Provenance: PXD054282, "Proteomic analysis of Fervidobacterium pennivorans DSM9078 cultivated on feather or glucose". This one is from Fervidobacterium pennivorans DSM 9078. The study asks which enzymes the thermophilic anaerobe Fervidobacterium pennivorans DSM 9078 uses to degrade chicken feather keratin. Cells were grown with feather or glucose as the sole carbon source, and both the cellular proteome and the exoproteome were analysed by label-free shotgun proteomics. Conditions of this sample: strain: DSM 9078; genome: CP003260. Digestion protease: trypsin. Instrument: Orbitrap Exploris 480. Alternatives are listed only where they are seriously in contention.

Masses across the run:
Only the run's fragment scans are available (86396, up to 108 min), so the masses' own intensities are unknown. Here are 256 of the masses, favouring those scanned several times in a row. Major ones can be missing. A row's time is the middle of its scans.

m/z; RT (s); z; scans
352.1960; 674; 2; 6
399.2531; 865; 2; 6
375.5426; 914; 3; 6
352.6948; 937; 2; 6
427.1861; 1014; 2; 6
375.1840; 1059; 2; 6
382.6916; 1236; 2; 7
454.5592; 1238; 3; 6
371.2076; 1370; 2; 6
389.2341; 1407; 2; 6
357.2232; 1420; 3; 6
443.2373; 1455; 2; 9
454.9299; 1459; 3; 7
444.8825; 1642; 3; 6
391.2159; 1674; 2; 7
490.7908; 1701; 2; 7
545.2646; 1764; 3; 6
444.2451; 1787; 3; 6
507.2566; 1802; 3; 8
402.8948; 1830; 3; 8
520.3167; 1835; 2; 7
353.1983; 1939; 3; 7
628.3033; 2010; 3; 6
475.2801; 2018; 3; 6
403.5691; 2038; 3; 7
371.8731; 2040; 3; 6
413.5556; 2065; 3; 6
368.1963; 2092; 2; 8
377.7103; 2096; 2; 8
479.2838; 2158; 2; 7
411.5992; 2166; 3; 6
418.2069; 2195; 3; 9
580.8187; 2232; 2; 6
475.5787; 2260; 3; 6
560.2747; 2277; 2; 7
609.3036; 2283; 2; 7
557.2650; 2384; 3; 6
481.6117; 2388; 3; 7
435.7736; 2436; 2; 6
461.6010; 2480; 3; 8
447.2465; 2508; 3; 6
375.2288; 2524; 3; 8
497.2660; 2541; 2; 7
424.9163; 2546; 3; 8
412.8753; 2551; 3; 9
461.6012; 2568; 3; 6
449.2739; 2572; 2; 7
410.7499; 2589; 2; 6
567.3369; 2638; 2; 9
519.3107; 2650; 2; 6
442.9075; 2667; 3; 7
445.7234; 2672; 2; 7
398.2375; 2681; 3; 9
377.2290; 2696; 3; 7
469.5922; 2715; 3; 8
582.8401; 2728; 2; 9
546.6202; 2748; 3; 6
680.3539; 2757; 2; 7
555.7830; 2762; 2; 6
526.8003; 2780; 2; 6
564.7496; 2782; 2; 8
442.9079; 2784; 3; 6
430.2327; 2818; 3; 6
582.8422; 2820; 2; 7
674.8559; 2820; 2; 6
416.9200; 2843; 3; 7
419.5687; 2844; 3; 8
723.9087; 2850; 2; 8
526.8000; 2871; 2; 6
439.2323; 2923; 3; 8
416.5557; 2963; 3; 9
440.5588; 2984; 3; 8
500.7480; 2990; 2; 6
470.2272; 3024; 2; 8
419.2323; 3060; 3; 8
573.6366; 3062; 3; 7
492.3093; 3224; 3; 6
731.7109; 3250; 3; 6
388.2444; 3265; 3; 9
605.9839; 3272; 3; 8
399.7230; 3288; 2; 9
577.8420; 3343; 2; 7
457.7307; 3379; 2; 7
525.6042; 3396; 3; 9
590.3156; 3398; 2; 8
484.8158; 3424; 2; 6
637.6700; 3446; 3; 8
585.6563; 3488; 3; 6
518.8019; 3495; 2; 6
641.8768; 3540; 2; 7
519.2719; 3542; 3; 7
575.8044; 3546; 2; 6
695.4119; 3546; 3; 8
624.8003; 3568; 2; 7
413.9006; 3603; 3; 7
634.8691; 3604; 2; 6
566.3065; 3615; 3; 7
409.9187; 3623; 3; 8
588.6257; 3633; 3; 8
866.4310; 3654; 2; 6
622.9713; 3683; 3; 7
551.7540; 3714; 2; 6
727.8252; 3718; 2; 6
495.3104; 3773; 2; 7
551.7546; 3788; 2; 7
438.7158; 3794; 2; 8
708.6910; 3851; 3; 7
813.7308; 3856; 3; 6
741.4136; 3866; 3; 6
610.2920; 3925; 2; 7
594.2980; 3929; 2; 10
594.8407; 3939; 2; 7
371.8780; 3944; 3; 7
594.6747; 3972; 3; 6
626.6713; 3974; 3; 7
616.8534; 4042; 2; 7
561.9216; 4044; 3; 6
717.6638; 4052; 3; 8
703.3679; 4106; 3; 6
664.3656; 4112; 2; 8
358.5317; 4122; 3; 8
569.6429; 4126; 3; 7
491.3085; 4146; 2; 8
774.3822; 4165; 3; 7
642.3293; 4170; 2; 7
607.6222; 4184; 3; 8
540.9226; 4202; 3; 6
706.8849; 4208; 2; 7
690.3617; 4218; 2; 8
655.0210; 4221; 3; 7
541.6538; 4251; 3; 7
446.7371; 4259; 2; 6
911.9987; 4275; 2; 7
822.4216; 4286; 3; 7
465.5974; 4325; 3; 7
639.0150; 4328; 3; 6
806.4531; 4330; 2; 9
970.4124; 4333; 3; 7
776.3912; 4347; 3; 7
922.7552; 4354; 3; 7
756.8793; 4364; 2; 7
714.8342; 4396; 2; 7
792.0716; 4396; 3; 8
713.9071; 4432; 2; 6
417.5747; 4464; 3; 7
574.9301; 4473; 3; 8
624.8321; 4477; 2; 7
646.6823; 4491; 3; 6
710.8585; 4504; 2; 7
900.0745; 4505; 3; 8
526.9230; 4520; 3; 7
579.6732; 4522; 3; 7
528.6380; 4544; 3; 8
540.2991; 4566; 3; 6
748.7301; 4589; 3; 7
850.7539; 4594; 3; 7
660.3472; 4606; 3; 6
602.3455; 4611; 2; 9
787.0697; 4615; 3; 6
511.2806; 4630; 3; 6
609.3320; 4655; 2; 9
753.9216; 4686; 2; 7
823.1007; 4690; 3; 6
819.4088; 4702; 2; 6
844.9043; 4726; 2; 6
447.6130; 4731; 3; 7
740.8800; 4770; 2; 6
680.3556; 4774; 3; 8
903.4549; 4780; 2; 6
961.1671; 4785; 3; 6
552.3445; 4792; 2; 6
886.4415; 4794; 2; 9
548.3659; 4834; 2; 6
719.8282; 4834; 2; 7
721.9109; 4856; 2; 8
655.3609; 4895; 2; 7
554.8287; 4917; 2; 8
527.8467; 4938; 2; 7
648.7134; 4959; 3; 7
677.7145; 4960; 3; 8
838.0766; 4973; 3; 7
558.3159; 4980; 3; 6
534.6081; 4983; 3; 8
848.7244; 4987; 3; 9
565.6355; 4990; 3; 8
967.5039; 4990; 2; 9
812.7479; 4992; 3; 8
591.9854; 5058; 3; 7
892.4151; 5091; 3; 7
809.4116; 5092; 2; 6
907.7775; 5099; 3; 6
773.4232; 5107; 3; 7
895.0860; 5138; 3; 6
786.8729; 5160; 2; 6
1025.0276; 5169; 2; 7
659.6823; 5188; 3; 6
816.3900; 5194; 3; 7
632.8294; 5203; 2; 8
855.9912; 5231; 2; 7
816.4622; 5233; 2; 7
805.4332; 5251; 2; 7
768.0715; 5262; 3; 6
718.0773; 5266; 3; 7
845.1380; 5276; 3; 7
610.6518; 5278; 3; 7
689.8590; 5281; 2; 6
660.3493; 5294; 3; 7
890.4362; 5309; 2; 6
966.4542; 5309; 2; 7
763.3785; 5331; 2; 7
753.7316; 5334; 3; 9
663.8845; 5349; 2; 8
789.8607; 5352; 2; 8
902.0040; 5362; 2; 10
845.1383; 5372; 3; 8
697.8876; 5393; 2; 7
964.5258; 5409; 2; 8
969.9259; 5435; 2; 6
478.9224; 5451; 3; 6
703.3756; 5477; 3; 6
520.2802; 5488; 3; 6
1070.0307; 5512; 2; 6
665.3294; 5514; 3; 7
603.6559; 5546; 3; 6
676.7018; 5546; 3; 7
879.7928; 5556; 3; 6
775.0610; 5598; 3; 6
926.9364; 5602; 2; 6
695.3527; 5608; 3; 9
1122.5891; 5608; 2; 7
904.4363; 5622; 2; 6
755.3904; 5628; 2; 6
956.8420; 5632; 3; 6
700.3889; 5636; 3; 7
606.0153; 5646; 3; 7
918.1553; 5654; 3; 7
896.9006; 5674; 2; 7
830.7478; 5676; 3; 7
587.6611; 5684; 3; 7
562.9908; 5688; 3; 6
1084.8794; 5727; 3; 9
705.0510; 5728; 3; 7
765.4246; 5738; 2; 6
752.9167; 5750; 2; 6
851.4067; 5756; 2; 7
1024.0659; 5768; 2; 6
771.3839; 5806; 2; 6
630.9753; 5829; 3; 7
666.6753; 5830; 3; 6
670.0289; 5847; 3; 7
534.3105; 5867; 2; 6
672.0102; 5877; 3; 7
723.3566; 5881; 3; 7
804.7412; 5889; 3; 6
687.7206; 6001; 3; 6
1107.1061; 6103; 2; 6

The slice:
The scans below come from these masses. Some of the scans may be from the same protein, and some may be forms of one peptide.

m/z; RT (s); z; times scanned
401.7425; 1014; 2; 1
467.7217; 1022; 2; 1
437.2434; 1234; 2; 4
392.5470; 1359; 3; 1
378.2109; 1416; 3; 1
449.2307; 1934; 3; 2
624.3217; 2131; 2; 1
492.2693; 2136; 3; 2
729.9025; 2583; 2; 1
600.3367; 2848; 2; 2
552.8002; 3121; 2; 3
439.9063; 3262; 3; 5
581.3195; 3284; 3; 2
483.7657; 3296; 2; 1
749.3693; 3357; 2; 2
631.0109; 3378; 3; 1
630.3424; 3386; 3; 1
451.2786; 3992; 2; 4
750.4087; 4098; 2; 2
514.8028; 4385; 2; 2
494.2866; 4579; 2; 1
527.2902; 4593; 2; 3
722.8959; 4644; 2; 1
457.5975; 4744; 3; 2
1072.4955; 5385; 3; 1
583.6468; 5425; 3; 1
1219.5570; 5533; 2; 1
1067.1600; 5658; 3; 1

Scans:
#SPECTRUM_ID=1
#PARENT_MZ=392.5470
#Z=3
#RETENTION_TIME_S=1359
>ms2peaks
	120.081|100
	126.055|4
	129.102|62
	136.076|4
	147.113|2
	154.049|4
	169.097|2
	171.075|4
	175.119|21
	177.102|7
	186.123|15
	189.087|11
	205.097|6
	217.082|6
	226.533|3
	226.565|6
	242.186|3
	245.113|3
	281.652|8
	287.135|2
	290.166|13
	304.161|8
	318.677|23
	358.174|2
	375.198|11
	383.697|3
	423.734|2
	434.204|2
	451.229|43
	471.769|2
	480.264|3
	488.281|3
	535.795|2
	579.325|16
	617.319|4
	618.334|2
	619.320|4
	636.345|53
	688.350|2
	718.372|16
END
Annotated peaks:
175.12 y1 +R
304.16 y2 +E
375.20 y3 +A
488.28 y4 +I
617.32 y5 +E
718.37 y6 +T
423.73 y7 2+ +K
217.08 b2 +SE
688.35 b6
287.14 y2-NH3
358.17 y3-NH3
471.77 y8-NH3 2+
535.80 y9-H2O 2+
189.09 a2
Leading candidate: SELKTEIAER (confidence 99%)
Source protein: HAD-superfamily hydrolase, subfamily IIB (Ferpe_1868, H9UEH4)

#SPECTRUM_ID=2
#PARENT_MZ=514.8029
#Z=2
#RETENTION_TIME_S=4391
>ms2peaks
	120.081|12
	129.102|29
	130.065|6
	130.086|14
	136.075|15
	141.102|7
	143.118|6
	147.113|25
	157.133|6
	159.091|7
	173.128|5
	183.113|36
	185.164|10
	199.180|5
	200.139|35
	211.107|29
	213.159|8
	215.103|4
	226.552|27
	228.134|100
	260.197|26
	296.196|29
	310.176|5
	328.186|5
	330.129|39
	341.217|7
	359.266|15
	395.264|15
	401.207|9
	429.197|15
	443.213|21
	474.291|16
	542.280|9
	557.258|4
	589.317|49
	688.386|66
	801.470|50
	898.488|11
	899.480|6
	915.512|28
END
Annotated peaks:
147.11 y1 +K
260.20 y2 +L
359.27 y3 +V
474.29 y4 +D
589.32 y5 +D
688.39 y6 +V
801.47 y7 +I
915.51 y8 +N
228.13 b2 +LN
341.22 b3 +I
129.10 y1-H2O
130.09 y1-NH3
898.49 y8-NH3
211.11 b2-NH3
200.14 a2
185.16 internal IV-CO
213.16 internal IV
215.10 internal VD
328.19 internal IVD
330.13 internal VDD
429.20 internal VDDV
443.21 internal IVDD
Leading candidate: LNIVDDVLK (confidence 99%)
Source protein: HAD-superfamily hydrolase, subfamily IIB (Ferpe_1868, H9UEH4)

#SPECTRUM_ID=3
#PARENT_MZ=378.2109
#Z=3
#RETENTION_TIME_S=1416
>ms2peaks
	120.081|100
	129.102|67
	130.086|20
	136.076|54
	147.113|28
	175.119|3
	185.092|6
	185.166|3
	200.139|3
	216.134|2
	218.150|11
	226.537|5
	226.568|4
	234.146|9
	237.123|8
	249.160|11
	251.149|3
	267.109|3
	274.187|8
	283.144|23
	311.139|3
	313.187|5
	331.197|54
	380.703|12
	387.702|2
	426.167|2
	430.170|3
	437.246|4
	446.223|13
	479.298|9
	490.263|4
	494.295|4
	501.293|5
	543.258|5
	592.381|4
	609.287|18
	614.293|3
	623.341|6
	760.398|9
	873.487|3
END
Annotated peaks:
147.11 y1 +K
218.15 y2 +A
494.30 y4 +YL
623.34 y5 +E
760.40 y6 +H
380.70 y6 2+
873.49 y7 +I
437.25 y7 2+
501.29 y8 2+ +K
129.10 y1-H2O
130.09 y1-NH3
200.14 y2-H2O
430.17 internal HEY
543.26 internal IHEY
136.08 imm(Y)
Leading candidate: MKIHEYLAK (confidence 99%)
Source protein: Succinyl-CoA synthetase, beta subunit (Ferpe_0305, H9UAA3)

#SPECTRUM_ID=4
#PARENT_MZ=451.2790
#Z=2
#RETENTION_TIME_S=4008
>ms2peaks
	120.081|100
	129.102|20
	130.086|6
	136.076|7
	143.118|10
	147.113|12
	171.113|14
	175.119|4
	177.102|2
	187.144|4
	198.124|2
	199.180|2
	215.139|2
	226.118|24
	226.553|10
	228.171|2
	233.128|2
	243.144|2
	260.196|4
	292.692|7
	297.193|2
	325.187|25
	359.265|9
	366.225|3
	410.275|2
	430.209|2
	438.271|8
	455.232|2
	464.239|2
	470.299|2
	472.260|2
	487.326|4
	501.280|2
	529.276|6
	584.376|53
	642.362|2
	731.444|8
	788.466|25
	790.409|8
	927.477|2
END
Annotated peaks:
147.11 y1 +K
260.20 y2 +L
359.27 y3 +V
487.33 y4 +Q
584.38 y5 +P
292.69 y5 2+
731.44 y6 +F
366.23 y6 2+
788.47 y7 +G
171.11 b2 +LG
642.36 b6
129.10 y1-H2O
130.09 y1-NH3
470.30 y4-NH3
143.12 a2
198.12 internal PQ-CO
226.12 internal PQ
325.19 internal PQV
430.21 internal GFPQ
438.27 internal PQVL
120.08 imm(F)
Leading candidate: LGFPQVLK (confidence 99%)
Source protein: Succinyl-CoA synthetase, beta subunit (Ferpe_0305, H9UAA3)

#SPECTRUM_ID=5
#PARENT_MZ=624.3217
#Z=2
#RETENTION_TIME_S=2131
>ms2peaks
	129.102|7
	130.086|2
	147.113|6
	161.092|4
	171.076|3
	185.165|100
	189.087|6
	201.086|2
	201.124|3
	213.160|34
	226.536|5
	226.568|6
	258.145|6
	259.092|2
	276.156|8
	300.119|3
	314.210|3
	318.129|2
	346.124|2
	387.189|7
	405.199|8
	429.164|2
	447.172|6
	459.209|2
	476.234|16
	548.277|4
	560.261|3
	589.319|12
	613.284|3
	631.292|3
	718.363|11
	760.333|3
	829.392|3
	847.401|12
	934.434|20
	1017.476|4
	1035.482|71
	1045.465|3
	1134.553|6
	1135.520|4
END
Annotated peaks:
147.11 y1 +K
276.16 y2 +E
405.20 y3 +E
476.23 y4 +A
589.32 y5 +L
718.36 y6 +E
847.40 y7 +E
934.43 y8 +S
1035.48 y9 +T
1134.55 y10 +V
213.16 b2 +LV
314.21 b3 +T
129.10 y1-H2O
130.09 y1-NH3
258.15 y2-H2O
387.19 y3-H2O
459.21 y4-NH3
829.39 y7-H2O
1017.48 y9-H2O
185.17 a2
161.09 internal TS-CO
171.08 internal TS-H2O
189.09 internal TS
201.09 internal AE
201.12 internal VT
259.09 internal EE
300.12 internal TSE-H2O
318.13 internal TSE
346.12 internal SEE
447.17 internal TSEE
Leading candidate: LVTSEELAEEK (confidence 99%)
Source protein: Succinyl-CoA synthetase, beta subunit (Ferpe_0305, H9UAA3)

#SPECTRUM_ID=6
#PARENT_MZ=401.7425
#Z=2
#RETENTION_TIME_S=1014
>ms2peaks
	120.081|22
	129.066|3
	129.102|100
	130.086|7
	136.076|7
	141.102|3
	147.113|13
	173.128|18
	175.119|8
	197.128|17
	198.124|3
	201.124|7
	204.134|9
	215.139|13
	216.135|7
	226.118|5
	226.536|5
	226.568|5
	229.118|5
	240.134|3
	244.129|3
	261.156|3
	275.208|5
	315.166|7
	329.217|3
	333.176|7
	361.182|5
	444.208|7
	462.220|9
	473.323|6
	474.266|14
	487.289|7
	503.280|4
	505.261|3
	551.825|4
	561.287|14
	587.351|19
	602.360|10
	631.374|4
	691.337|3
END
Annotated peaks:
175.12 y1 +R
361.18 y3 +GE
474.27 y4 +L
587.35 y5 +I
216.14 b2 +SK
329.22 b3 +I
198.12 b2-H2O
Leading candidate: SKILGER (confidence 45%); else something unlisted (confidence 55%)

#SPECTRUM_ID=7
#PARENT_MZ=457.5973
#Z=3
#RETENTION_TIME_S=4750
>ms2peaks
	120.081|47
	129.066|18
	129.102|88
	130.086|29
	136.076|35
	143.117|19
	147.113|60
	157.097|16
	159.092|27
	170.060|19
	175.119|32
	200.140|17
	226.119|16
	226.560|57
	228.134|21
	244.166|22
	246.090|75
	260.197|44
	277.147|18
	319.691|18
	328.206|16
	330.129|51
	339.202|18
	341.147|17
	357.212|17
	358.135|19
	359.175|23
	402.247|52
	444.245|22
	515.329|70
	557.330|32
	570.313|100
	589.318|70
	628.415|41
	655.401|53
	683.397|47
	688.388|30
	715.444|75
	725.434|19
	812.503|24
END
Compared with scan 2, the neutral mass is about 342.18 Da heavier. Shared peaks include scan 2's y1, y2, y5 and y6. Moved by the same mass: that scan's b2 to 570.31 (b4 here), b3 to 683.40 (b5 here).
Annotated peaks:
147.11 y1 +K
260.20 y2 +L
589.32 y5 +DDV
688.39 y6 +V
570.31 b4
683.40 b5 +I
129.10 y1-H2O
130.09 y1-NH3
277.15 b4-NH3 2+
655.40 a5
330.13 internal VDD
159.09 imm(W)
Leading candidate: WRLNIVDDVLK (confidence 99%)
Source protein: HAD-superfamily hydrolase, subfamily IIB (Ferpe_1868, H9UEH4)

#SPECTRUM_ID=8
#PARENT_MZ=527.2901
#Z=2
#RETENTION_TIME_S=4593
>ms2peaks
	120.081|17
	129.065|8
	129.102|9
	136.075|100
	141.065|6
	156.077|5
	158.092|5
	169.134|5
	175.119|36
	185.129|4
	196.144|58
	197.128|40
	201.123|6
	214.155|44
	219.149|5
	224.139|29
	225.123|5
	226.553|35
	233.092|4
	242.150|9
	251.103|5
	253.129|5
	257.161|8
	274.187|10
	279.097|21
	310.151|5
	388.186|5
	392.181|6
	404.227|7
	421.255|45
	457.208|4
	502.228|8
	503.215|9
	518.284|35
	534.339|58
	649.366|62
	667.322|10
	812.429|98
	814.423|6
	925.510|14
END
Annotated peaks:
175.12 y1 +R
274.19 y2 +V
421.26 y3 +F
534.34 y4 +I
649.37 y5 +D
812.43 y6 +Y
925.51 y7 +L
242.15 b2 +QL
158.09 y1-NH3
257.16 y2-NH3
404.23 y3-NH3
224.14 b2-H2O
225.12 b2-NH3
388.19 b3-NH3
502.23 b4-H2O
503.22 b4-NH3
214.16 a2
518.28 precursor-H2O 2+
251.10 internal YD-CO
279.10 internal YD
392.18 internal LYD
120.08 imm(F)
136.08 imm(Y)
Leading candidate: QLYDIFVR (confidence 99%)
Source protein: Succinyl-CoA synthetase, beta subunit (Ferpe_0305, H9UAA3)

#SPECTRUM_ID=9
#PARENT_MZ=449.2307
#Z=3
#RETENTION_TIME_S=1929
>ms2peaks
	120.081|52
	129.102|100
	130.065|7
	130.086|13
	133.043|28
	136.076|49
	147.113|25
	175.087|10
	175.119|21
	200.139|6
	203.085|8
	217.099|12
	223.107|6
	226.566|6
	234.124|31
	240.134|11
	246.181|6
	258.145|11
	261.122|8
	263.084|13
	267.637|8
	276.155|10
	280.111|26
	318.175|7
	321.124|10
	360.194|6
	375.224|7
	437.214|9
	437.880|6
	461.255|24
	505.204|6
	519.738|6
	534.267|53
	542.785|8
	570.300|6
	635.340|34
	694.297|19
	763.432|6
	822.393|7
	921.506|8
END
Annotated peaks:
147.11 y1 +K
276.16 y2 +E
375.22 y3 +V
635.34 y5 +PY
318.18 y5 2+
763.43 y6 +K
921.51 y8 +SA
461.26 y8 2+
542.79 y9 2+ +Y
129.10 y1-H2O
130.09 y1-NH3
258.15 y2-H2O
534.27 y9-NH3 2+
234.12 a2
200.14 internal AK
261.12 internal PY
360.19 internal PYV
120.08 imm(F)
136.08 imm(Y)
Leading candidate: NFYSAKPYVEK (confidence 99%)
Source protein: HAD-superfamily hydrolase, subfamily IIB (Ferpe_1868, H9UEH4)

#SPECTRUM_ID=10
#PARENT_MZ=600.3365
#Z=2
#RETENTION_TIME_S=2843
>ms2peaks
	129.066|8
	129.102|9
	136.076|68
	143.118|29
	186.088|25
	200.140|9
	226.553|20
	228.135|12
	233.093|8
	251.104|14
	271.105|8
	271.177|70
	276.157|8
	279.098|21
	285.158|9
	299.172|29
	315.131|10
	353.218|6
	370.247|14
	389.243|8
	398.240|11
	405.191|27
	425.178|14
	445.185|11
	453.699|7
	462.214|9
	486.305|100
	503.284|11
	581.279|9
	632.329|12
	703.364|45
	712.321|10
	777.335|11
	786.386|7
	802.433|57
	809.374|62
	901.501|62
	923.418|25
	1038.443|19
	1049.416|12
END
Annotated peaks:
276.16 y2 +EK
389.24 y3 +L
503.28 y4 +N
632.33 y5 +E
703.36 y6 +A
802.43 y7 +V
901.50 y8 +V
129.07 b2 +AG
186.09 b3 +G
299.17 b4 +I
398.24 b5 +V
129.10 y1-H2O
271.18 a4
370.25 a5
228.14 internal GGI
315.13 internal AEN
Leading candidate: AGGIVVAENLEK (confidence 99%)
Source protein: Succinyl-CoA synthetase, beta subunit (Ferpe_0305, H9UAA3)

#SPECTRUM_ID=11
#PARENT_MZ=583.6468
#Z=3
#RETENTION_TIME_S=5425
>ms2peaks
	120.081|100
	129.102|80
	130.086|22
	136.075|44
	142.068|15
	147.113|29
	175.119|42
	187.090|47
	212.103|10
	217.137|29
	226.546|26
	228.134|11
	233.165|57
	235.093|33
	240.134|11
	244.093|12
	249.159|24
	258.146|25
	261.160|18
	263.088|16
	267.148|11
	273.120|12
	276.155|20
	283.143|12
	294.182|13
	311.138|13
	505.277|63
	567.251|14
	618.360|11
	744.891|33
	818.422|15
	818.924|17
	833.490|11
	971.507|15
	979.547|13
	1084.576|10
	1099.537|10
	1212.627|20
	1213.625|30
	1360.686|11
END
Annotated peaks:
147.11 y1 +K
276.16 y2 +E
1099.54 y8
1212.63 y9 +L
744.89 y11 2+ +YI
818.42 y12 2+ +F
261.16 b2 +IF
1084.58 b8
129.10 y1-H2O
130.09 y1-NH3
258.15 y2-H2O
1213.63 b9-H2O
233.17 a2
283.14 internal FY-CO
311.14 internal FY
120.08 imm(F)
136.08 imm(Y)
818.92 y12 2+ 13C
Leading candidate: IFYILYRDFLEEK (confidence 99%)
Source protein: HAD-superfamily hydrolase, subfamily IIB (Ferpe_1868, H9UEH4)

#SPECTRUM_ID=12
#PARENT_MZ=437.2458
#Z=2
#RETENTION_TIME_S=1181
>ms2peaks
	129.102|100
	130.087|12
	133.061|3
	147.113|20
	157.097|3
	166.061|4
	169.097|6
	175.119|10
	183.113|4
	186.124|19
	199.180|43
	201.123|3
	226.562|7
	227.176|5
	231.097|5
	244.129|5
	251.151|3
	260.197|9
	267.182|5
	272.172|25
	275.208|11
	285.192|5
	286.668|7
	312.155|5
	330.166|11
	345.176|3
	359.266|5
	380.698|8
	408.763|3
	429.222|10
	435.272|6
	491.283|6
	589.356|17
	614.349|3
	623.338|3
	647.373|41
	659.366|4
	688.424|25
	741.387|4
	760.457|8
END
Annotated peaks:
147.11 y1 +K
623.34 y5
380.70 y6 2+ +H
251.15 b2 +IH
129.10 y1-H2O
130.09 y1-NH3
201.12 y2-NH3
Leading candidate: IHEYLAK (confidence 40%); else something unlisted (confidence 60%)
Source protein: Succinyl-CoA synthetase, beta subunit (Ferpe_0305, H9UAA3), if the peptide is right
Further peaks fit a co-eluting peptide: GKVTEVLK/2 at m/z 437.28, with b2 186.12, y2 260.20, b3 285.19, y3 359.27, y5 589.36, b6 614.35, y6 688.42

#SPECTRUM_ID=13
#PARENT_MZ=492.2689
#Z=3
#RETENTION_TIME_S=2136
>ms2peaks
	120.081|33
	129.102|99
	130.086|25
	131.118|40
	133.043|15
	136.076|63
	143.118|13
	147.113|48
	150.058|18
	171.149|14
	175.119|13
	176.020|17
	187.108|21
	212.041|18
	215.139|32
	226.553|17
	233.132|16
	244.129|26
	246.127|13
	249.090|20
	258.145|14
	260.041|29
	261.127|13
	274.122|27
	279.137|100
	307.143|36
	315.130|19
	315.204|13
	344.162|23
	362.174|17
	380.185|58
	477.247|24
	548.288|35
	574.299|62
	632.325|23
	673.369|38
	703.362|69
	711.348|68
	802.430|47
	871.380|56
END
Compared with scan 10, the neutral mass is about 275.13 Da heavier. The peaks in common include that scan's y5, y6 and y7. Shifted by that mass: that scan's b4 to 574.30 (b6 here), b5 to 673.37 (b7 here).
Annotated peaks:
147.11 y1 +K
632.33 y5
703.36 y6 +A
802.43 y7 +V
574.30 b6
673.37 b7 +V
129.10 y1-H2O
130.09 y1-NH3
258.15 y2-H2O
315.13 internal AEN
Leading candidate: M[+15.9949]KAGGIVVAENLEK (confidence 90%)
Source protein: Succinyl-CoA synthetase, beta subunit (Ferpe_0305, H9UAA3)
Further peaks fit a co-eluting peptide: IC[+57.0215]YAGLC[+57.0215]K/2 at m/z 492.74, with b2 274.12, y2 307.14, y4 477.25, y5 548.29, y6 711.35, y7 871.38

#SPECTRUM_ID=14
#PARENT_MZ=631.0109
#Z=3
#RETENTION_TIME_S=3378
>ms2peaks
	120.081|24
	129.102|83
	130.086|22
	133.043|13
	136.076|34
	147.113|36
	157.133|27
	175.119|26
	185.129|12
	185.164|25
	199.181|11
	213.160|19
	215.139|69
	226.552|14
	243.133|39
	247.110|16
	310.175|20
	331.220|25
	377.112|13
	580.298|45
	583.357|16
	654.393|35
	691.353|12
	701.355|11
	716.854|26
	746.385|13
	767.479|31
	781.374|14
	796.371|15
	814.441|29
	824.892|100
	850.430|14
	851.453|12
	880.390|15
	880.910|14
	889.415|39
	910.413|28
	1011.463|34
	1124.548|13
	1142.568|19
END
Annotated peaks:
147.11 y1 +K
850.43 y7
701.36 b6
814.44 b7 +L
129.10 y1-H2O
130.09 y1-NH3
120.08 imm(F)
Leading candidate: TSNIRELPKDLQEFAK with an M+2 precursor (confidence 90%)
Source protein: Succinyl-CoA synthetase, beta subunit (Ferpe_0305, H9UAA3)

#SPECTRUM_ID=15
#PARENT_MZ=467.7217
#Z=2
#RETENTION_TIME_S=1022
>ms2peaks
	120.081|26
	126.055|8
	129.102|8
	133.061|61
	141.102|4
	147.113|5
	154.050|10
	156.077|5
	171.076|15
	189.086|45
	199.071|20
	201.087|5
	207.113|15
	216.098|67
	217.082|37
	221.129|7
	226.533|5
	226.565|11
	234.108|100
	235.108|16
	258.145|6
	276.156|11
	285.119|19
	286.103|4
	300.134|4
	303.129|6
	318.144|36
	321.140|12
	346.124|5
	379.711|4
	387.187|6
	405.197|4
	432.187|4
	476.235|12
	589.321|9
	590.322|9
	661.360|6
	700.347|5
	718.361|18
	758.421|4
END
Relative to scan 5, the neutral mass is about 313.20 Da lighter. Recurring here: scan 5's y1, y2, y3, y4, y5 and y6.
Annotated peaks:
147.11 y1 +K
276.16 y2 +E
405.20 y3 +E
476.24 y4 +A
589.32 y5 +L
718.36 y6 +E
217.08 b2 +SE
346.12 b3 +E
129.10 y1-H2O
258.15 y2-H2O
387.19 y3-H2O
700.35 y6-H2O
199.07 b2-H2O
189.09 a2
Leading candidate: SEELAEEK (confidence 99%)
Source protein: Succinyl-CoA synthetase, beta subunit (Ferpe_0305, H9UAA3)

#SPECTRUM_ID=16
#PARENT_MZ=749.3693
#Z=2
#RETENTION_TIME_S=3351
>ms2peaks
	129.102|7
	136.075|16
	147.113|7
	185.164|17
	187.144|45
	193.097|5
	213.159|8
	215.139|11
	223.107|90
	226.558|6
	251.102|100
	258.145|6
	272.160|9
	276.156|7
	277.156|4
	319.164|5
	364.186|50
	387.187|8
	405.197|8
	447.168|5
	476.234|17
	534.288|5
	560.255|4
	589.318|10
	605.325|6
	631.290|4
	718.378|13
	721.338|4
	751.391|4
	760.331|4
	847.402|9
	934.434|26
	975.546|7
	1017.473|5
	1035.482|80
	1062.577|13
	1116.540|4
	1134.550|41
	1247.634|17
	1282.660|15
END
Relative to scan 5, this peptide measures about 250.10 Da heavier. Shared peaks include scan 5's y2, y3, y4, y5, y7, y8, y9 and y10.
Annotated peaks:
147.11 y1 +K
276.16 y2 +E
405.20 y3 +E
476.23 y4 +A
589.32 y5 +L
847.40 y7 +EE
934.43 y8 +S
1035.48 y9 +T
1134.55 y10 +V
1247.63 y11 +L
251.10 b2 +SY
364.19 b3 +L
129.10 y1-H2O
258.15 y2-H2O
387.19 y3-H2O
1017.47 y9-H2O
1116.54 y10-H2O
223.11 a2
185.16 internal LV-CO
213.16 internal LV
277.16 internal YL
136.08 imm(Y)
Leading candidate: SYLVTSEELAEEK (confidence 99%)
Source protein: Succinyl-CoA synthetase, beta subunit (Ferpe_0305, H9UAA3)
Further peaks fit a co-eluting peptide: TIGYSGSILATQSAK/2 at m/z 748.90, with b2 215.14, b3 272.16, y5 534.29, y6 605.33, y10 975.55, y11 1062.58, y13 1282.66

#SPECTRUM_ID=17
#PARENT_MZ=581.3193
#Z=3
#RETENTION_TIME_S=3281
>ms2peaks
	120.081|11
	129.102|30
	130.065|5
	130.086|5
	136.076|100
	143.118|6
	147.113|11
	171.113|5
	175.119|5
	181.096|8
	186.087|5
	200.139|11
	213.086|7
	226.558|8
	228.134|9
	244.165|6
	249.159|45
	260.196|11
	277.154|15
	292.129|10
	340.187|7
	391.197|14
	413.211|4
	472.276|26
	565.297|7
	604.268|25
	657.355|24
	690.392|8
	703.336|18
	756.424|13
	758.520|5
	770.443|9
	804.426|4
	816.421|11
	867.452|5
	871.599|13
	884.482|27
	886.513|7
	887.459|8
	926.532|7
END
Annotated peaks:
175.12 y1 +R
604.27 y5
703.34 y6 +V
816.42 y7 +L
887.46 y8 +A
756.42 b7
926.53 b9 +VA
Leading candidate: NKLTVAEVALVGNEER (confidence 90%)
Source protein: HAD-superfamily hydrolase, subfamily IIB (Ferpe_1868, H9UEH4)

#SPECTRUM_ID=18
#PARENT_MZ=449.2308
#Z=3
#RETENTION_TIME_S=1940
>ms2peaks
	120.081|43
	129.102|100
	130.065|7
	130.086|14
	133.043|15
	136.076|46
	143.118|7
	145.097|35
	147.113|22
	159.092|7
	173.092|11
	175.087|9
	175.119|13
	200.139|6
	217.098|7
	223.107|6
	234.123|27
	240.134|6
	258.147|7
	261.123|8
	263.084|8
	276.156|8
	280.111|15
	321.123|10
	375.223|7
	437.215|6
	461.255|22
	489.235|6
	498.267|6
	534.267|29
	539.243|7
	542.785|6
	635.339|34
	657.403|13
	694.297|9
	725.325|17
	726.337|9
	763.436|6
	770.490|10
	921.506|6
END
Same precursor as scan 9 and at about the same time. Recurring here: that scan's y1, y2, y3, y5, y6, y8, y8 2+ and y9 2+.
Annotated peaks:
147.11 y1 +K
276.16 y2 +E
375.22 y3 +V
635.34 y5 +PY
763.44 y6 +K
921.51 y8 +SA
461.26 y8 2+
542.79 y9 2+ +Y
129.10 y1-H2O
130.09 y1-NH3
258.15 y2-H2O
534.27 y9-NH3 2+
234.12 a2
200.14 internal AK
261.12 internal PY
489.24 internal PYVE
120.08 imm(F)
136.08 imm(Y)
Leading candidate: NFYSAKPYVEK (confidence 99%)
Source protein: HAD-superfamily hydrolase, subfamily IIB (Ferpe_1868, H9UEH4)

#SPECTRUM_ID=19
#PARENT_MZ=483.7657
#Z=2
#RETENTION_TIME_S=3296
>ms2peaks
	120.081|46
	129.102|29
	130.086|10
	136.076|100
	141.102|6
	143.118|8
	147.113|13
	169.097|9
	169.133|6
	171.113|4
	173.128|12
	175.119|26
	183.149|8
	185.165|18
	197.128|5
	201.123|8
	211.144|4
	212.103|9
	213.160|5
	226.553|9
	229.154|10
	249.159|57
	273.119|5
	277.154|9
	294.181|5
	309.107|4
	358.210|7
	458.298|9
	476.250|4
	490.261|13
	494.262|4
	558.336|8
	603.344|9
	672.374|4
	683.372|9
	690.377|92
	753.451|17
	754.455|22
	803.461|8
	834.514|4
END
Annotated peaks:
175.12 y1 +R
490.26 y4 +SID
603.34 y5 +L
690.38 y6 +S
803.46 y7 +I
277.15 b2 +YI
273.12 y2-NH3
249.16 a2
173.13 internal IS-CO
201.12 internal IS
136.08 imm(Y)
Leading candidate: YISLSIDR (confidence 99%)
Source protein: Succinyl-CoA synthetase, beta subunit (Ferpe_0305, H9UAA3)

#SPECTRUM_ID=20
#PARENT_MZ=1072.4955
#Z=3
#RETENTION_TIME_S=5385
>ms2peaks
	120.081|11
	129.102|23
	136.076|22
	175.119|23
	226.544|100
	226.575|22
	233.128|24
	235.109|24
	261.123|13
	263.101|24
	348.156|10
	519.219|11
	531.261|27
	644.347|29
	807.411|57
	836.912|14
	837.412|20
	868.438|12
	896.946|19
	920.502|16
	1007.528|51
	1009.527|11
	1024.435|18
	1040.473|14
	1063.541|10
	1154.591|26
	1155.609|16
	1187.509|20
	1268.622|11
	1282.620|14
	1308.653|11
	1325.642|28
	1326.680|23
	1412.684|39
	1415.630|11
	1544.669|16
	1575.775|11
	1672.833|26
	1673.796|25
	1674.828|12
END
Annotated peaks:
175.12 y1 +R
531.26 y4 +NQN
644.35 y5 +L
807.41 y6 +Y
920.50 y7 +L
1007.53 y8 +S
1154.59 y9 +F
1268.62 y10 +N
1325.64 y11 +G
1412.68 y12 +S
1575.78 y13 +Y
1672.83 y14 +P
836.91 y14 2+
263.10 b2 +DF
1024.44 b8
1187.51 b9 +Y
1415.63 b11 +ID
1308.65 y11-NH3
1282.62 y21-H2O 2+
235.11 a2
233.13 internal PY-CO
261.12 internal PY
348.16 internal PYS
519.22 internal PYSGN
120.08 imm(F)
136.08 imm(Y)
837.41 y14 2+ 13C
Leading candidate: DFLEEKDM[+15.9949]YIDQPYSGNFSLYLNQNR (confidence 99%)
Source protein: HAD-superfamily hydrolase, subfamily IIB (Ferpe_1868, H9UEH4)

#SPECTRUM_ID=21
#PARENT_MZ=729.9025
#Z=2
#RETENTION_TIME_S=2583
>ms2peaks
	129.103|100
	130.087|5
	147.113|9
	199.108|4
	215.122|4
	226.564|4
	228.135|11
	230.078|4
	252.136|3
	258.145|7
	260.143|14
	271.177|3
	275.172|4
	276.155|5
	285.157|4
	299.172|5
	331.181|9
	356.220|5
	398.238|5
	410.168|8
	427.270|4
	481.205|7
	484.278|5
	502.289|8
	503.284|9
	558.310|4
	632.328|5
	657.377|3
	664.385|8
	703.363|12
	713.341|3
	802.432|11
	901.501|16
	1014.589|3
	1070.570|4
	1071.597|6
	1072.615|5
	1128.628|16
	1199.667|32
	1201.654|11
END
Compared with scan 13, this peptide measures about 15.99 Da lighter. Shared peaks include that scan's y1, y5, y6 and y7. Moved by the same mass: that scan's b6 to 558.31, b7 to 657.38.
Annotated peaks:
147.11 y1 +K
276.16 y2 +E
503.28 y4 +NL
632.33 y5 +E
703.36 y6 +A
802.43 y7 +V
901.50 y8 +V
1014.59 y9 +I
1128.63 y11 +GG
1199.67 y12 +A
664.39 y13 2+ +K
260.14 b2 +MK
331.18 b3 +A
558.31 b6 +GGI
657.38 b7 +V
1070.57 b11
129.10 y1-H2O
130.09 y1-NH3
258.15 y2-H2O
228.14 internal NL
299.17 internal AGGI
Leading candidate: MKAGGIVVAENLEK (confidence 99%)
Source protein: Succinyl-CoA synthetase, beta subunit (Ferpe_0305, H9UAA3)

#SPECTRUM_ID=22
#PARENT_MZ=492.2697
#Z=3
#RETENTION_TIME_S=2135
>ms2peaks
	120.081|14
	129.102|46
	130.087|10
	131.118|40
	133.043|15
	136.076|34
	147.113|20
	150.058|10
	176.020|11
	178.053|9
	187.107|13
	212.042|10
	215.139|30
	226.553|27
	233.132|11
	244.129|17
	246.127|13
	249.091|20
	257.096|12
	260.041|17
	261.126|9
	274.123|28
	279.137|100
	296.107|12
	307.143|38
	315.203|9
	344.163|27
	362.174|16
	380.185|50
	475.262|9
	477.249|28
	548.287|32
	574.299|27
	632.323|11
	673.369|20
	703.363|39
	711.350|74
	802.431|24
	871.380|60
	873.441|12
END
The same precursor as scan 13 and at about the same time. The peaks in common include scan 13's b6, b7, y1, y5, y6 and y7.
Annotated peaks:
147.11 y1 +K
632.32 y5
703.36 y6 +A
802.43 y7 +V
574.30 b6
673.37 b7 +V
129.10 y1-H2O
130.09 y1-NH3
279.14 b6-NH3 2+
Leading candidate: M[+15.9949]KAGGIVVAENLEK (confidence 90%)
Source protein: Succinyl-CoA synthetase, beta subunit (Ferpe_0305, H9UAA3)
Further peaks fit a co-eluting peptide: IC[+57.0215]YAGLC[+57.0215]K/2 at m/z 492.74, with b2 274.12, y2 307.14, y4 477.25, y5 548.29, y6 711.35, y7 871.38

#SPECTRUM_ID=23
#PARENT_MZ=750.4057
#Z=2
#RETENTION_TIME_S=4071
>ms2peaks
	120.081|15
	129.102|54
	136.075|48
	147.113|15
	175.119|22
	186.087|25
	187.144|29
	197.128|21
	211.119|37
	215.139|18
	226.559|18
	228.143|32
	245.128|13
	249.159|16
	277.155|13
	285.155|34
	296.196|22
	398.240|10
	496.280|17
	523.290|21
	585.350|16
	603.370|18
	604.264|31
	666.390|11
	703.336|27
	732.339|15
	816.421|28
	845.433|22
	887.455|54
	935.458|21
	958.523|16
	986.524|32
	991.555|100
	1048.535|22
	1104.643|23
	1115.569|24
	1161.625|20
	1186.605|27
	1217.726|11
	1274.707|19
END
Against scan 17, the neutral mass is about 242.14 Da lighter. Recurring here: that scan's y1, y5, y6, y7 and y8.
Annotated peaks:
175.12 y1 +R
604.26 y5
703.34 y6 +V
816.42 y7 +L
887.46 y8 +A
986.52 y9 +V
1115.57 y10 +E
1186.61 y11 +A
215.14 b2 +LT
197.13 b2-H2O
296.20 b3-H2O
496.28 b5-H2O
187.14 a2
Leading candidate: LTVAEVALVGNEER (confidence 99%)
Source protein: HAD-superfamily hydrolase, subfamily IIB (Ferpe_1868, H9UEH4)

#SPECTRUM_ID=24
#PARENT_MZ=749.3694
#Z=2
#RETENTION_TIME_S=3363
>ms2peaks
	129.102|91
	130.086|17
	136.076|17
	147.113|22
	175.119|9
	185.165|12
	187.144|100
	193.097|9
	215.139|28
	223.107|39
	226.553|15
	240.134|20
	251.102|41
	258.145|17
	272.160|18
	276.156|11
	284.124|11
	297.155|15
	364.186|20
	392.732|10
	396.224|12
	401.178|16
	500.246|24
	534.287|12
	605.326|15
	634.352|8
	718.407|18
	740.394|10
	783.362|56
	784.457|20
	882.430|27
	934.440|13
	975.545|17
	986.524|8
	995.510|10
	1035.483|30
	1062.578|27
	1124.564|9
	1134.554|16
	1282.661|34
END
Same precursor as scan 16 and at about the same time. Recurring here: that scan's b2, b3, y1, y2, y8, y9 and y10.
Annotated peaks:
147.11 y1 +K
276.16 y2 +E
934.44 y8
1035.48 y9 +T
1134.55 y10 +V
251.10 b2 +SY
364.19 b3 +L
129.10 y1-H2O
130.09 y1-NH3
258.15 y2-H2O
223.11 a2
136.08 imm(Y)
Leading candidate: SYLVTSEELAEEK (confidence 99%)
Source protein: Succinyl-CoA synthetase, beta subunit (Ferpe_0305, H9UAA3)
Further peaks fit a co-eluting peptide: TIGYSGSILATQSAK/2 at m/z 748.90, with b2 215.14, b3 272.16, y5 534.29, y6 605.33, y7 718.41, y10 975.55, y11 1062.58, y13 1282.66

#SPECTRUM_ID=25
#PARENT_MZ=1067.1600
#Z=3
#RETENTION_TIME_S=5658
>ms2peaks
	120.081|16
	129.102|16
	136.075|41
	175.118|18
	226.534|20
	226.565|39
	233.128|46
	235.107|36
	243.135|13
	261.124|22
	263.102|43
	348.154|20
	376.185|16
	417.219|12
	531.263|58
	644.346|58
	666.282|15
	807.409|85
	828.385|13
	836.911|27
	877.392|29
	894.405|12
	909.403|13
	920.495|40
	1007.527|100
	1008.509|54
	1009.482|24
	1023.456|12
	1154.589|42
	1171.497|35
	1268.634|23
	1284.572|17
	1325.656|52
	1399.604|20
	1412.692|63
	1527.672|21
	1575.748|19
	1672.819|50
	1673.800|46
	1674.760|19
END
Compared with scan 20, the neutral mass is about 16.01 Da lighter. The peaks in common include that scan's y8, y9, y10, y11, y12, y13, y14 and y14 2+. Moved by the same mass: scan 20's b9 to 1171.50, b11 to 1399.60.
Annotated peaks:
175.12 y1 +R
417.22 y3 +QN
531.26 y4 +N
644.35 y5 +L
807.41 y6 +Y
920.50 y7 +L
1007.53 y8 +S
1154.59 y9 +F
1268.63 y10 +N
1325.66 y11 +G
1412.69 y12 +S
1575.75 y13 +Y
1672.82 y14 +P
836.91 y14 2+
263.10 b2 +DF
376.19 b3 +L
877.39 b7
1171.50 b9 +MY
1284.57 b10 +I
1399.60 b11 +D
1527.67 b12 +Q
828.39 y14-NH3 2+
235.11 a2
233.13 internal PY-CO
243.14 internal LE
261.12 internal PY
348.15 internal PYS
666.28 internal PYSGNF
120.08 imm(F)
136.08 imm(Y)
Leading candidate: DFLEEKDMYIDQPYSGNFSLYLNQNR (confidence 99%)
Source protein: HAD-superfamily hydrolase, subfamily IIB (Ferpe_1868, H9UEH4)

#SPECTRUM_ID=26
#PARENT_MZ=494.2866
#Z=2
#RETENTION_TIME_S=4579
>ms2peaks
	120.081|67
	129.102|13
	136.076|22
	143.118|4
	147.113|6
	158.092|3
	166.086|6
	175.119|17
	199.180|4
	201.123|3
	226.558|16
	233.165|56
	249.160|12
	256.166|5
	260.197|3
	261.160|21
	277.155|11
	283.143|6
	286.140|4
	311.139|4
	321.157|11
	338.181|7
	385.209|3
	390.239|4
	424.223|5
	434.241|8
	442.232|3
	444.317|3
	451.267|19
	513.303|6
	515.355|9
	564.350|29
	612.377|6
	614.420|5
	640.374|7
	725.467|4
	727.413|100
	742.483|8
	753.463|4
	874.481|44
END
Compared with scan 11, the neutral mass is about 761.36 Da lighter. Shared peaks include scan 11's b2. Moved by the same mass: that scan's y8 to 338.18 (y2 here), y9 to 451.27 (y3 here).
Annotated peaks:
175.12 y1 +R
338.18 y2 +Y
451.27 y3 +L
564.35 y4 +I
727.41 y5 +Y
874.48 y6 +F
261.16 b2 +IF
424.22 b3 +Y
158.09 y1-NH3
321.16 y2-NH3
434.24 y3-NH3
233.17 a2
249.16 internal YI-CO
277.16 internal YI
283.14 internal FY-CO
311.14 internal FY
390.24 internal YIL
120.08 imm(F)
136.08 imm(Y)
Leading candidate: IFYILYR (confidence 99%)
Source protein: HAD-superfamily hydrolase, subfamily IIB (Ferpe_1868, H9UEH4)
Further peaks fit a co-eluting peptide: VKDLGVQGAVAALLK/3 at m/z 494.64, with y1 147.11, y2 260.20, y4 444.32, b5 513.30, y5 515.36, y6 614.42, y8 742.48

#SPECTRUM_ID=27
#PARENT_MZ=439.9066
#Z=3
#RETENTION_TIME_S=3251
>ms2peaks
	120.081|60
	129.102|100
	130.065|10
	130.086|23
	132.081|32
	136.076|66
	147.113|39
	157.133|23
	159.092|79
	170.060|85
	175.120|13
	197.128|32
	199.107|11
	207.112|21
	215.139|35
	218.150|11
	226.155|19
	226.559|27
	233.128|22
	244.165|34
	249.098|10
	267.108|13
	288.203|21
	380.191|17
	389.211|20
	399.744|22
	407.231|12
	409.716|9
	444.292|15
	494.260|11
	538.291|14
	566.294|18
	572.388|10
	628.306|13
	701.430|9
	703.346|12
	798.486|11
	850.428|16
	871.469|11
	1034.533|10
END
Annotated peaks:
147.11 y1 +K
218.15 y2 +A
494.26 y4 +EF
850.43 y7 +DLQ
538.29 y9 2+ +PK
129.10 y1-H2O
130.09 y1-NH3
215.14 a2
120.08 imm(F)
Leading candidate: ELPKDLQEFAK (confidence 99%)
Source protein: Succinyl-CoA synthetase, beta subunit (Ferpe_0305, H9UAA3)

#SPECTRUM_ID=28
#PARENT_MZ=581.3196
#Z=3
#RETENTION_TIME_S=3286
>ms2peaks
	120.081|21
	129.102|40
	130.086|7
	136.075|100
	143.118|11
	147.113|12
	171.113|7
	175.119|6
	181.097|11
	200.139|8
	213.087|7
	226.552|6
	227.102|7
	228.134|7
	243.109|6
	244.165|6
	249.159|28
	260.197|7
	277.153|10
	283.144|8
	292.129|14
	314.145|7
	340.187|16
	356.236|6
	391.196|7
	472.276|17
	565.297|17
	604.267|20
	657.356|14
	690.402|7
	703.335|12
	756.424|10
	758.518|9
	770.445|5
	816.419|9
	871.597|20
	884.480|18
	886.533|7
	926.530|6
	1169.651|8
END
Same precursor as scan 17 and at about the same time. Shared peaks include that scan's b7, b9, y1, y5, y6 and y7.
Annotated peaks:
175.12 y1 +R
604.27 y5
703.34 y6 +V
816.42 y7 +L
756.42 b7
926.53 b9 +VA
Leading candidate: NKLTVAEVALVGNEER (confidence 90%)
Source protein: HAD-superfamily hydrolase, subfamily IIB (Ferpe_1868, H9UEH4)

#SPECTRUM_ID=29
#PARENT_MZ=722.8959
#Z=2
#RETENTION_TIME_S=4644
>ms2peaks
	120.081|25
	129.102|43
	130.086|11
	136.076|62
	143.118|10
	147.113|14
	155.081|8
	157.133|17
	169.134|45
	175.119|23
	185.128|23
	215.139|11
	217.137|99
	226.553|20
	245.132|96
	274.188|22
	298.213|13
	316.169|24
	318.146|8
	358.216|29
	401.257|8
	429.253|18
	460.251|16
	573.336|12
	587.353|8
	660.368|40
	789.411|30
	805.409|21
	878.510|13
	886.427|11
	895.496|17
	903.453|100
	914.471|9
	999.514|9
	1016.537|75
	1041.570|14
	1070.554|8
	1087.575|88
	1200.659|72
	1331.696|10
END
Annotated peaks:
175.12 y1 +R
274.19 y2 +V
460.25 y4 +GE
573.34 y5 +L
660.37 y6 +S
789.41 y7 +E
903.45 y8 +N
1016.54 y9 +L
1087.58 y10 +A
1200.66 y11 +L
1331.70 y12 +M
245.13 b2 +IM
358.22 b3 +L
429.25 b4 +A
886.43 y8-NH3
999.51 y9-NH3
1070.55 y10-NH3
217.14 a2
401.26 a4
157.13 internal LA-CO
185.13 internal LA
298.21 internal LAL
316.17 internal MLA
Leading candidate: IMLALNESLGEVR (confidence 99%)
Source protein: HAD-superfamily hydrolase, subfamily IIB (Ferpe_1868, H9UEH4)

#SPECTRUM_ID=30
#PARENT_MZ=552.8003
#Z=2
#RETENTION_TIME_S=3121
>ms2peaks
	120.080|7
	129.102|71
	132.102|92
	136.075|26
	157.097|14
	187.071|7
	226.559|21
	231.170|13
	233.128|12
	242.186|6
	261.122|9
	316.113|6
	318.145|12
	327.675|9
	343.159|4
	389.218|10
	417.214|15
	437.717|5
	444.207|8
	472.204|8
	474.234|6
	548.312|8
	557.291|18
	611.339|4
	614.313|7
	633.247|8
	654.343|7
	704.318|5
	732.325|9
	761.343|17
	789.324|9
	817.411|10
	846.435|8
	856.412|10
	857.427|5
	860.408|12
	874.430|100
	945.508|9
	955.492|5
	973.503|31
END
Annotated peaks:
132.10 y1 +L
231.17 y2 +V
548.31 y5 +PYG
242.19 b2 +IK
557.29 b5 +GEE
654.34 b6 +P
327.68 b6 2+
817.41 b7 +Y
874.43 b8 +G
437.72 b8 2+
973.50 b9 +V
856.41 b8-H2O
955.49 b9-H2O
846.44 a8
945.51 a9
129.10 internal GV-CO
157.10 internal GV
187.07 internal GE
233.13 internal PY-CO
261.12 internal PY
316.11 internal GEE
318.15 internal PYG
417.21 internal PYGV
444.21 internal KGEE
136.08 imm(Y)
Leading candidate: IKGEEPYGVL (confidence 99%)
Source protein: Succinyl-CoA synthetase, beta subunit (Ferpe_0305, H9UAA3)

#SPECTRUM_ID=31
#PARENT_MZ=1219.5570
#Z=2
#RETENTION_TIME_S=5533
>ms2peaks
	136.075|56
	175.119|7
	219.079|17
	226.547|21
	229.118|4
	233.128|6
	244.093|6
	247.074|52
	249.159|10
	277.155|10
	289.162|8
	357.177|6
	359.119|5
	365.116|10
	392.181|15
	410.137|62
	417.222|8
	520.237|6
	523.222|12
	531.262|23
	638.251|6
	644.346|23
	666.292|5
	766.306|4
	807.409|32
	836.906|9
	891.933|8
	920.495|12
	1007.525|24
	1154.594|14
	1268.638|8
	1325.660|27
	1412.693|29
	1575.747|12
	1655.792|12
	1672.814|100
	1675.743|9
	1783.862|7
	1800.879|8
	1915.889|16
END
Compared with scan 25, the neutral mass is about 761.36 Da lighter. Recurring here: scan 25's y8, y9, y10, y11, y12, y13, y14 and y14 2+. Shifted by that mass: scan 25's b9 to 410.14 (b3 here), b10 to 523.22 (b4 here), b11 to 638.25 (b5 here), b12 to 766.31 (b6 here).
Annotated peaks:
175.12 y1 +R
289.16 y2 +N
417.22 y3 +Q
531.26 y4 +N
644.35 y5 +L
807.41 y6 +Y
920.50 y7 +L
1007.53 y8 +S
1154.59 y9 +F
1268.64 y10 +N
1325.66 y11 +G
1412.69 y12 +S
1575.75 y13 +Y
1672.81 y14 +P
836.91 y14 2+
1800.88 y15 +Q
1915.89 y16 +D
247.07 b2 +DM
410.14 b3 +Y
523.22 b4 +I
638.25 b5 +D
766.31 b6 +Q
1655.79 y14-NH3
891.93 y15-H2O 2+
219.08 a2
229.12 internal ID
244.09 internal DQ
249.16 internal YI-CO
277.16 internal YI
357.18 internal IDQ
392.18 internal YID
520.24 internal YIDQ
666.29 internal PYSGNF
136.08 imm(Y)
Leading candidate: DMYIDQPYSGNFSLYLNQNR (confidence 99%)
Source protein: HAD-superfamily hydrolase, subfamily IIB (Ferpe_1868, H9UEH4)

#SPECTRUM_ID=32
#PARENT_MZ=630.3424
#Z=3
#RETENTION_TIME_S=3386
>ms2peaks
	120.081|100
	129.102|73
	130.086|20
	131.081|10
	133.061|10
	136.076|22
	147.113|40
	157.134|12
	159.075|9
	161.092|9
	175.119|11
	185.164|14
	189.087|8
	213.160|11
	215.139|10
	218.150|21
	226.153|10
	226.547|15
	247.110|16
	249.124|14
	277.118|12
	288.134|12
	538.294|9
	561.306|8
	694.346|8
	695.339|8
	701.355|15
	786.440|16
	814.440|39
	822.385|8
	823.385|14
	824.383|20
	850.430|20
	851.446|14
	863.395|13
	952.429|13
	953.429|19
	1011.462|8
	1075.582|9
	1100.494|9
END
Against scan 27, this peptide measures about 571.31 Da heavier. Shared peaks include scan 27's y1, y2, y7 and y9 2+.
Annotated peaks:
147.11 y1 +K
218.15 y2 +A
850.43 y7
1075.58 y9 +PK
538.29 y9 2+
189.09 b2 +TS
701.36 b6
814.44 b7 +L
129.10 y1-H2O
130.09 y1-NH3
161.09 a2
226.15 internal PK
249.12 internal EF-CO
277.12 internal EF
120.08 imm(F)
Leading candidate: TSNIRELPKDLQEFAK (confidence 90%)
Source protein: Succinyl-CoA synthetase, beta subunit (Ferpe_0305, H9UAA3)

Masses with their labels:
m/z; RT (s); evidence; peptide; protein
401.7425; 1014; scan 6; SKILGER (only a guess); -
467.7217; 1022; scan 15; SEELAEEK; Succinyl-CoA synthetase, beta subunit (H9UAA3)
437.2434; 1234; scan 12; IHEYLAK (only a guess); Succinyl-CoA synthetase, beta subunit (H9UAA3), if the peptide is right
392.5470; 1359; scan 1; SELKTEIAER; HAD-superfamily hydrolase, subfamily IIB (H9UEH4)
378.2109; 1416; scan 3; MKIHEYLAK; Succinyl-CoA synthetase, beta subunit (H9UAA3)
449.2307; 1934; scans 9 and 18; NFYSAKPYVEK; HAD-superfamily hydrolase, subfamily IIB (H9UEH4)
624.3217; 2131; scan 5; LVTSEELAEEK; Succinyl-CoA synthetase, beta subunit (H9UAA3)
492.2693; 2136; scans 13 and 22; M[+15.9949]KAGGIVVAENLEK; Succinyl-CoA synthetase, beta subunit (H9UAA3)
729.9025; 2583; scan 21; MKAGGIVVAENLEK; Succinyl-CoA synthetase, beta subunit (H9UAA3)
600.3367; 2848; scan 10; AGGIVVAENLEK; Succinyl-CoA synthetase, beta subunit (H9UAA3)
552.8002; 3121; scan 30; IKGEEPYGVL; Succinyl-CoA synthetase, beta subunit (H9UAA3)
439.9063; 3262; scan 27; ELPKDLQEFAK; Succinyl-CoA synthetase, beta subunit (H9UAA3)
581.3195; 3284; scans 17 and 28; NKLTVAEVALVGNEER; HAD-superfamily hydrolase, subfamily IIB (H9UEH4)
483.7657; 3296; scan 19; YISLSIDR; Succinyl-CoA synthetase, beta subunit (H9UAA3)
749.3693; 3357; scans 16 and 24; SYLVTSEELAEEK; Succinyl-CoA synthetase, beta subunit (H9UAA3)
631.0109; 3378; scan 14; TSNIRELPKDLQEFAK with an M+2 precursor; Succinyl-CoA synthetase, beta subunit (H9UAA3)
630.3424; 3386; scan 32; TSNIRELPKDLQEFAK; Succinyl-CoA synthetase, beta subunit (H9UAA3)
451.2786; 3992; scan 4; LGFPQVLK; Succinyl-CoA synthetase, beta subunit (H9UAA3)
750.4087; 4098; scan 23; LTVAEVALVGNEER; HAD-superfamily hydrolase, subfamily IIB (H9UEH4)
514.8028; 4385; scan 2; LNIVDDVLK; HAD-superfamily hydrolase, subfamily IIB (H9UEH4)
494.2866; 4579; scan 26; IFYILYR; HAD-superfamily hydrolase, subfamily IIB (H9UEH4)
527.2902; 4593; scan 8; QLYDIFVR; Succinyl-CoA synthetase, beta subunit (H9UAA3)
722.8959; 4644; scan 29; IMLALNESLGEVR; HAD-superfamily hydrolase, subfamily IIB (H9UEH4)
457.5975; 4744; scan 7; WRLNIVDDVLK; HAD-superfamily hydrolase, subfamily IIB (H9UEH4)
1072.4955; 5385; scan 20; DFLEEKDM[+15.9949]YIDQPYSGNFSLYLNQNR; HAD-superfamily hydrolase, subfamily IIB (H9UEH4)
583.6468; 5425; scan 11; IFYILYRDFLEEK; HAD-superfamily hydrolase, subfamily IIB (H9UEH4)
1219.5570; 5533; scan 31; DMYIDQPYSGNFSLYLNQNR; HAD-superfamily hydrolase, subfamily IIB (H9UEH4)
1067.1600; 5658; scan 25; DFLEEKDMYIDQPYSGNFSLYLNQNR; HAD-superfamily hydrolase, subfamily IIB (H9UEH4)

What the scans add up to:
- Scans 1, 2, 7, 9, 11, 17, 18, 20, 23, 25, 26, 28, 29 and 31: 11 peptides of HAD-superfamily hydrolase, subfamily IIB (Ferpe_1868, H9UEH4). These scans cover residues 45-55, 82-91, 101-144 and 148-176 of its 278 residues.
- Scans 3, 4, 5, 8, 10, 13, 14, 15, 16, 19, 21, 22, 24, 27, 30 and 32: 12 peptides of Succinyl-CoA synthetase, beta subunit (Ferpe_0305, H9UAA3). These scans cover residues 1-9, 22-34, 43-50, 59-72, 85-94, 106-113 and 144-167 of its 355 residues. Scan 12 may belong here too.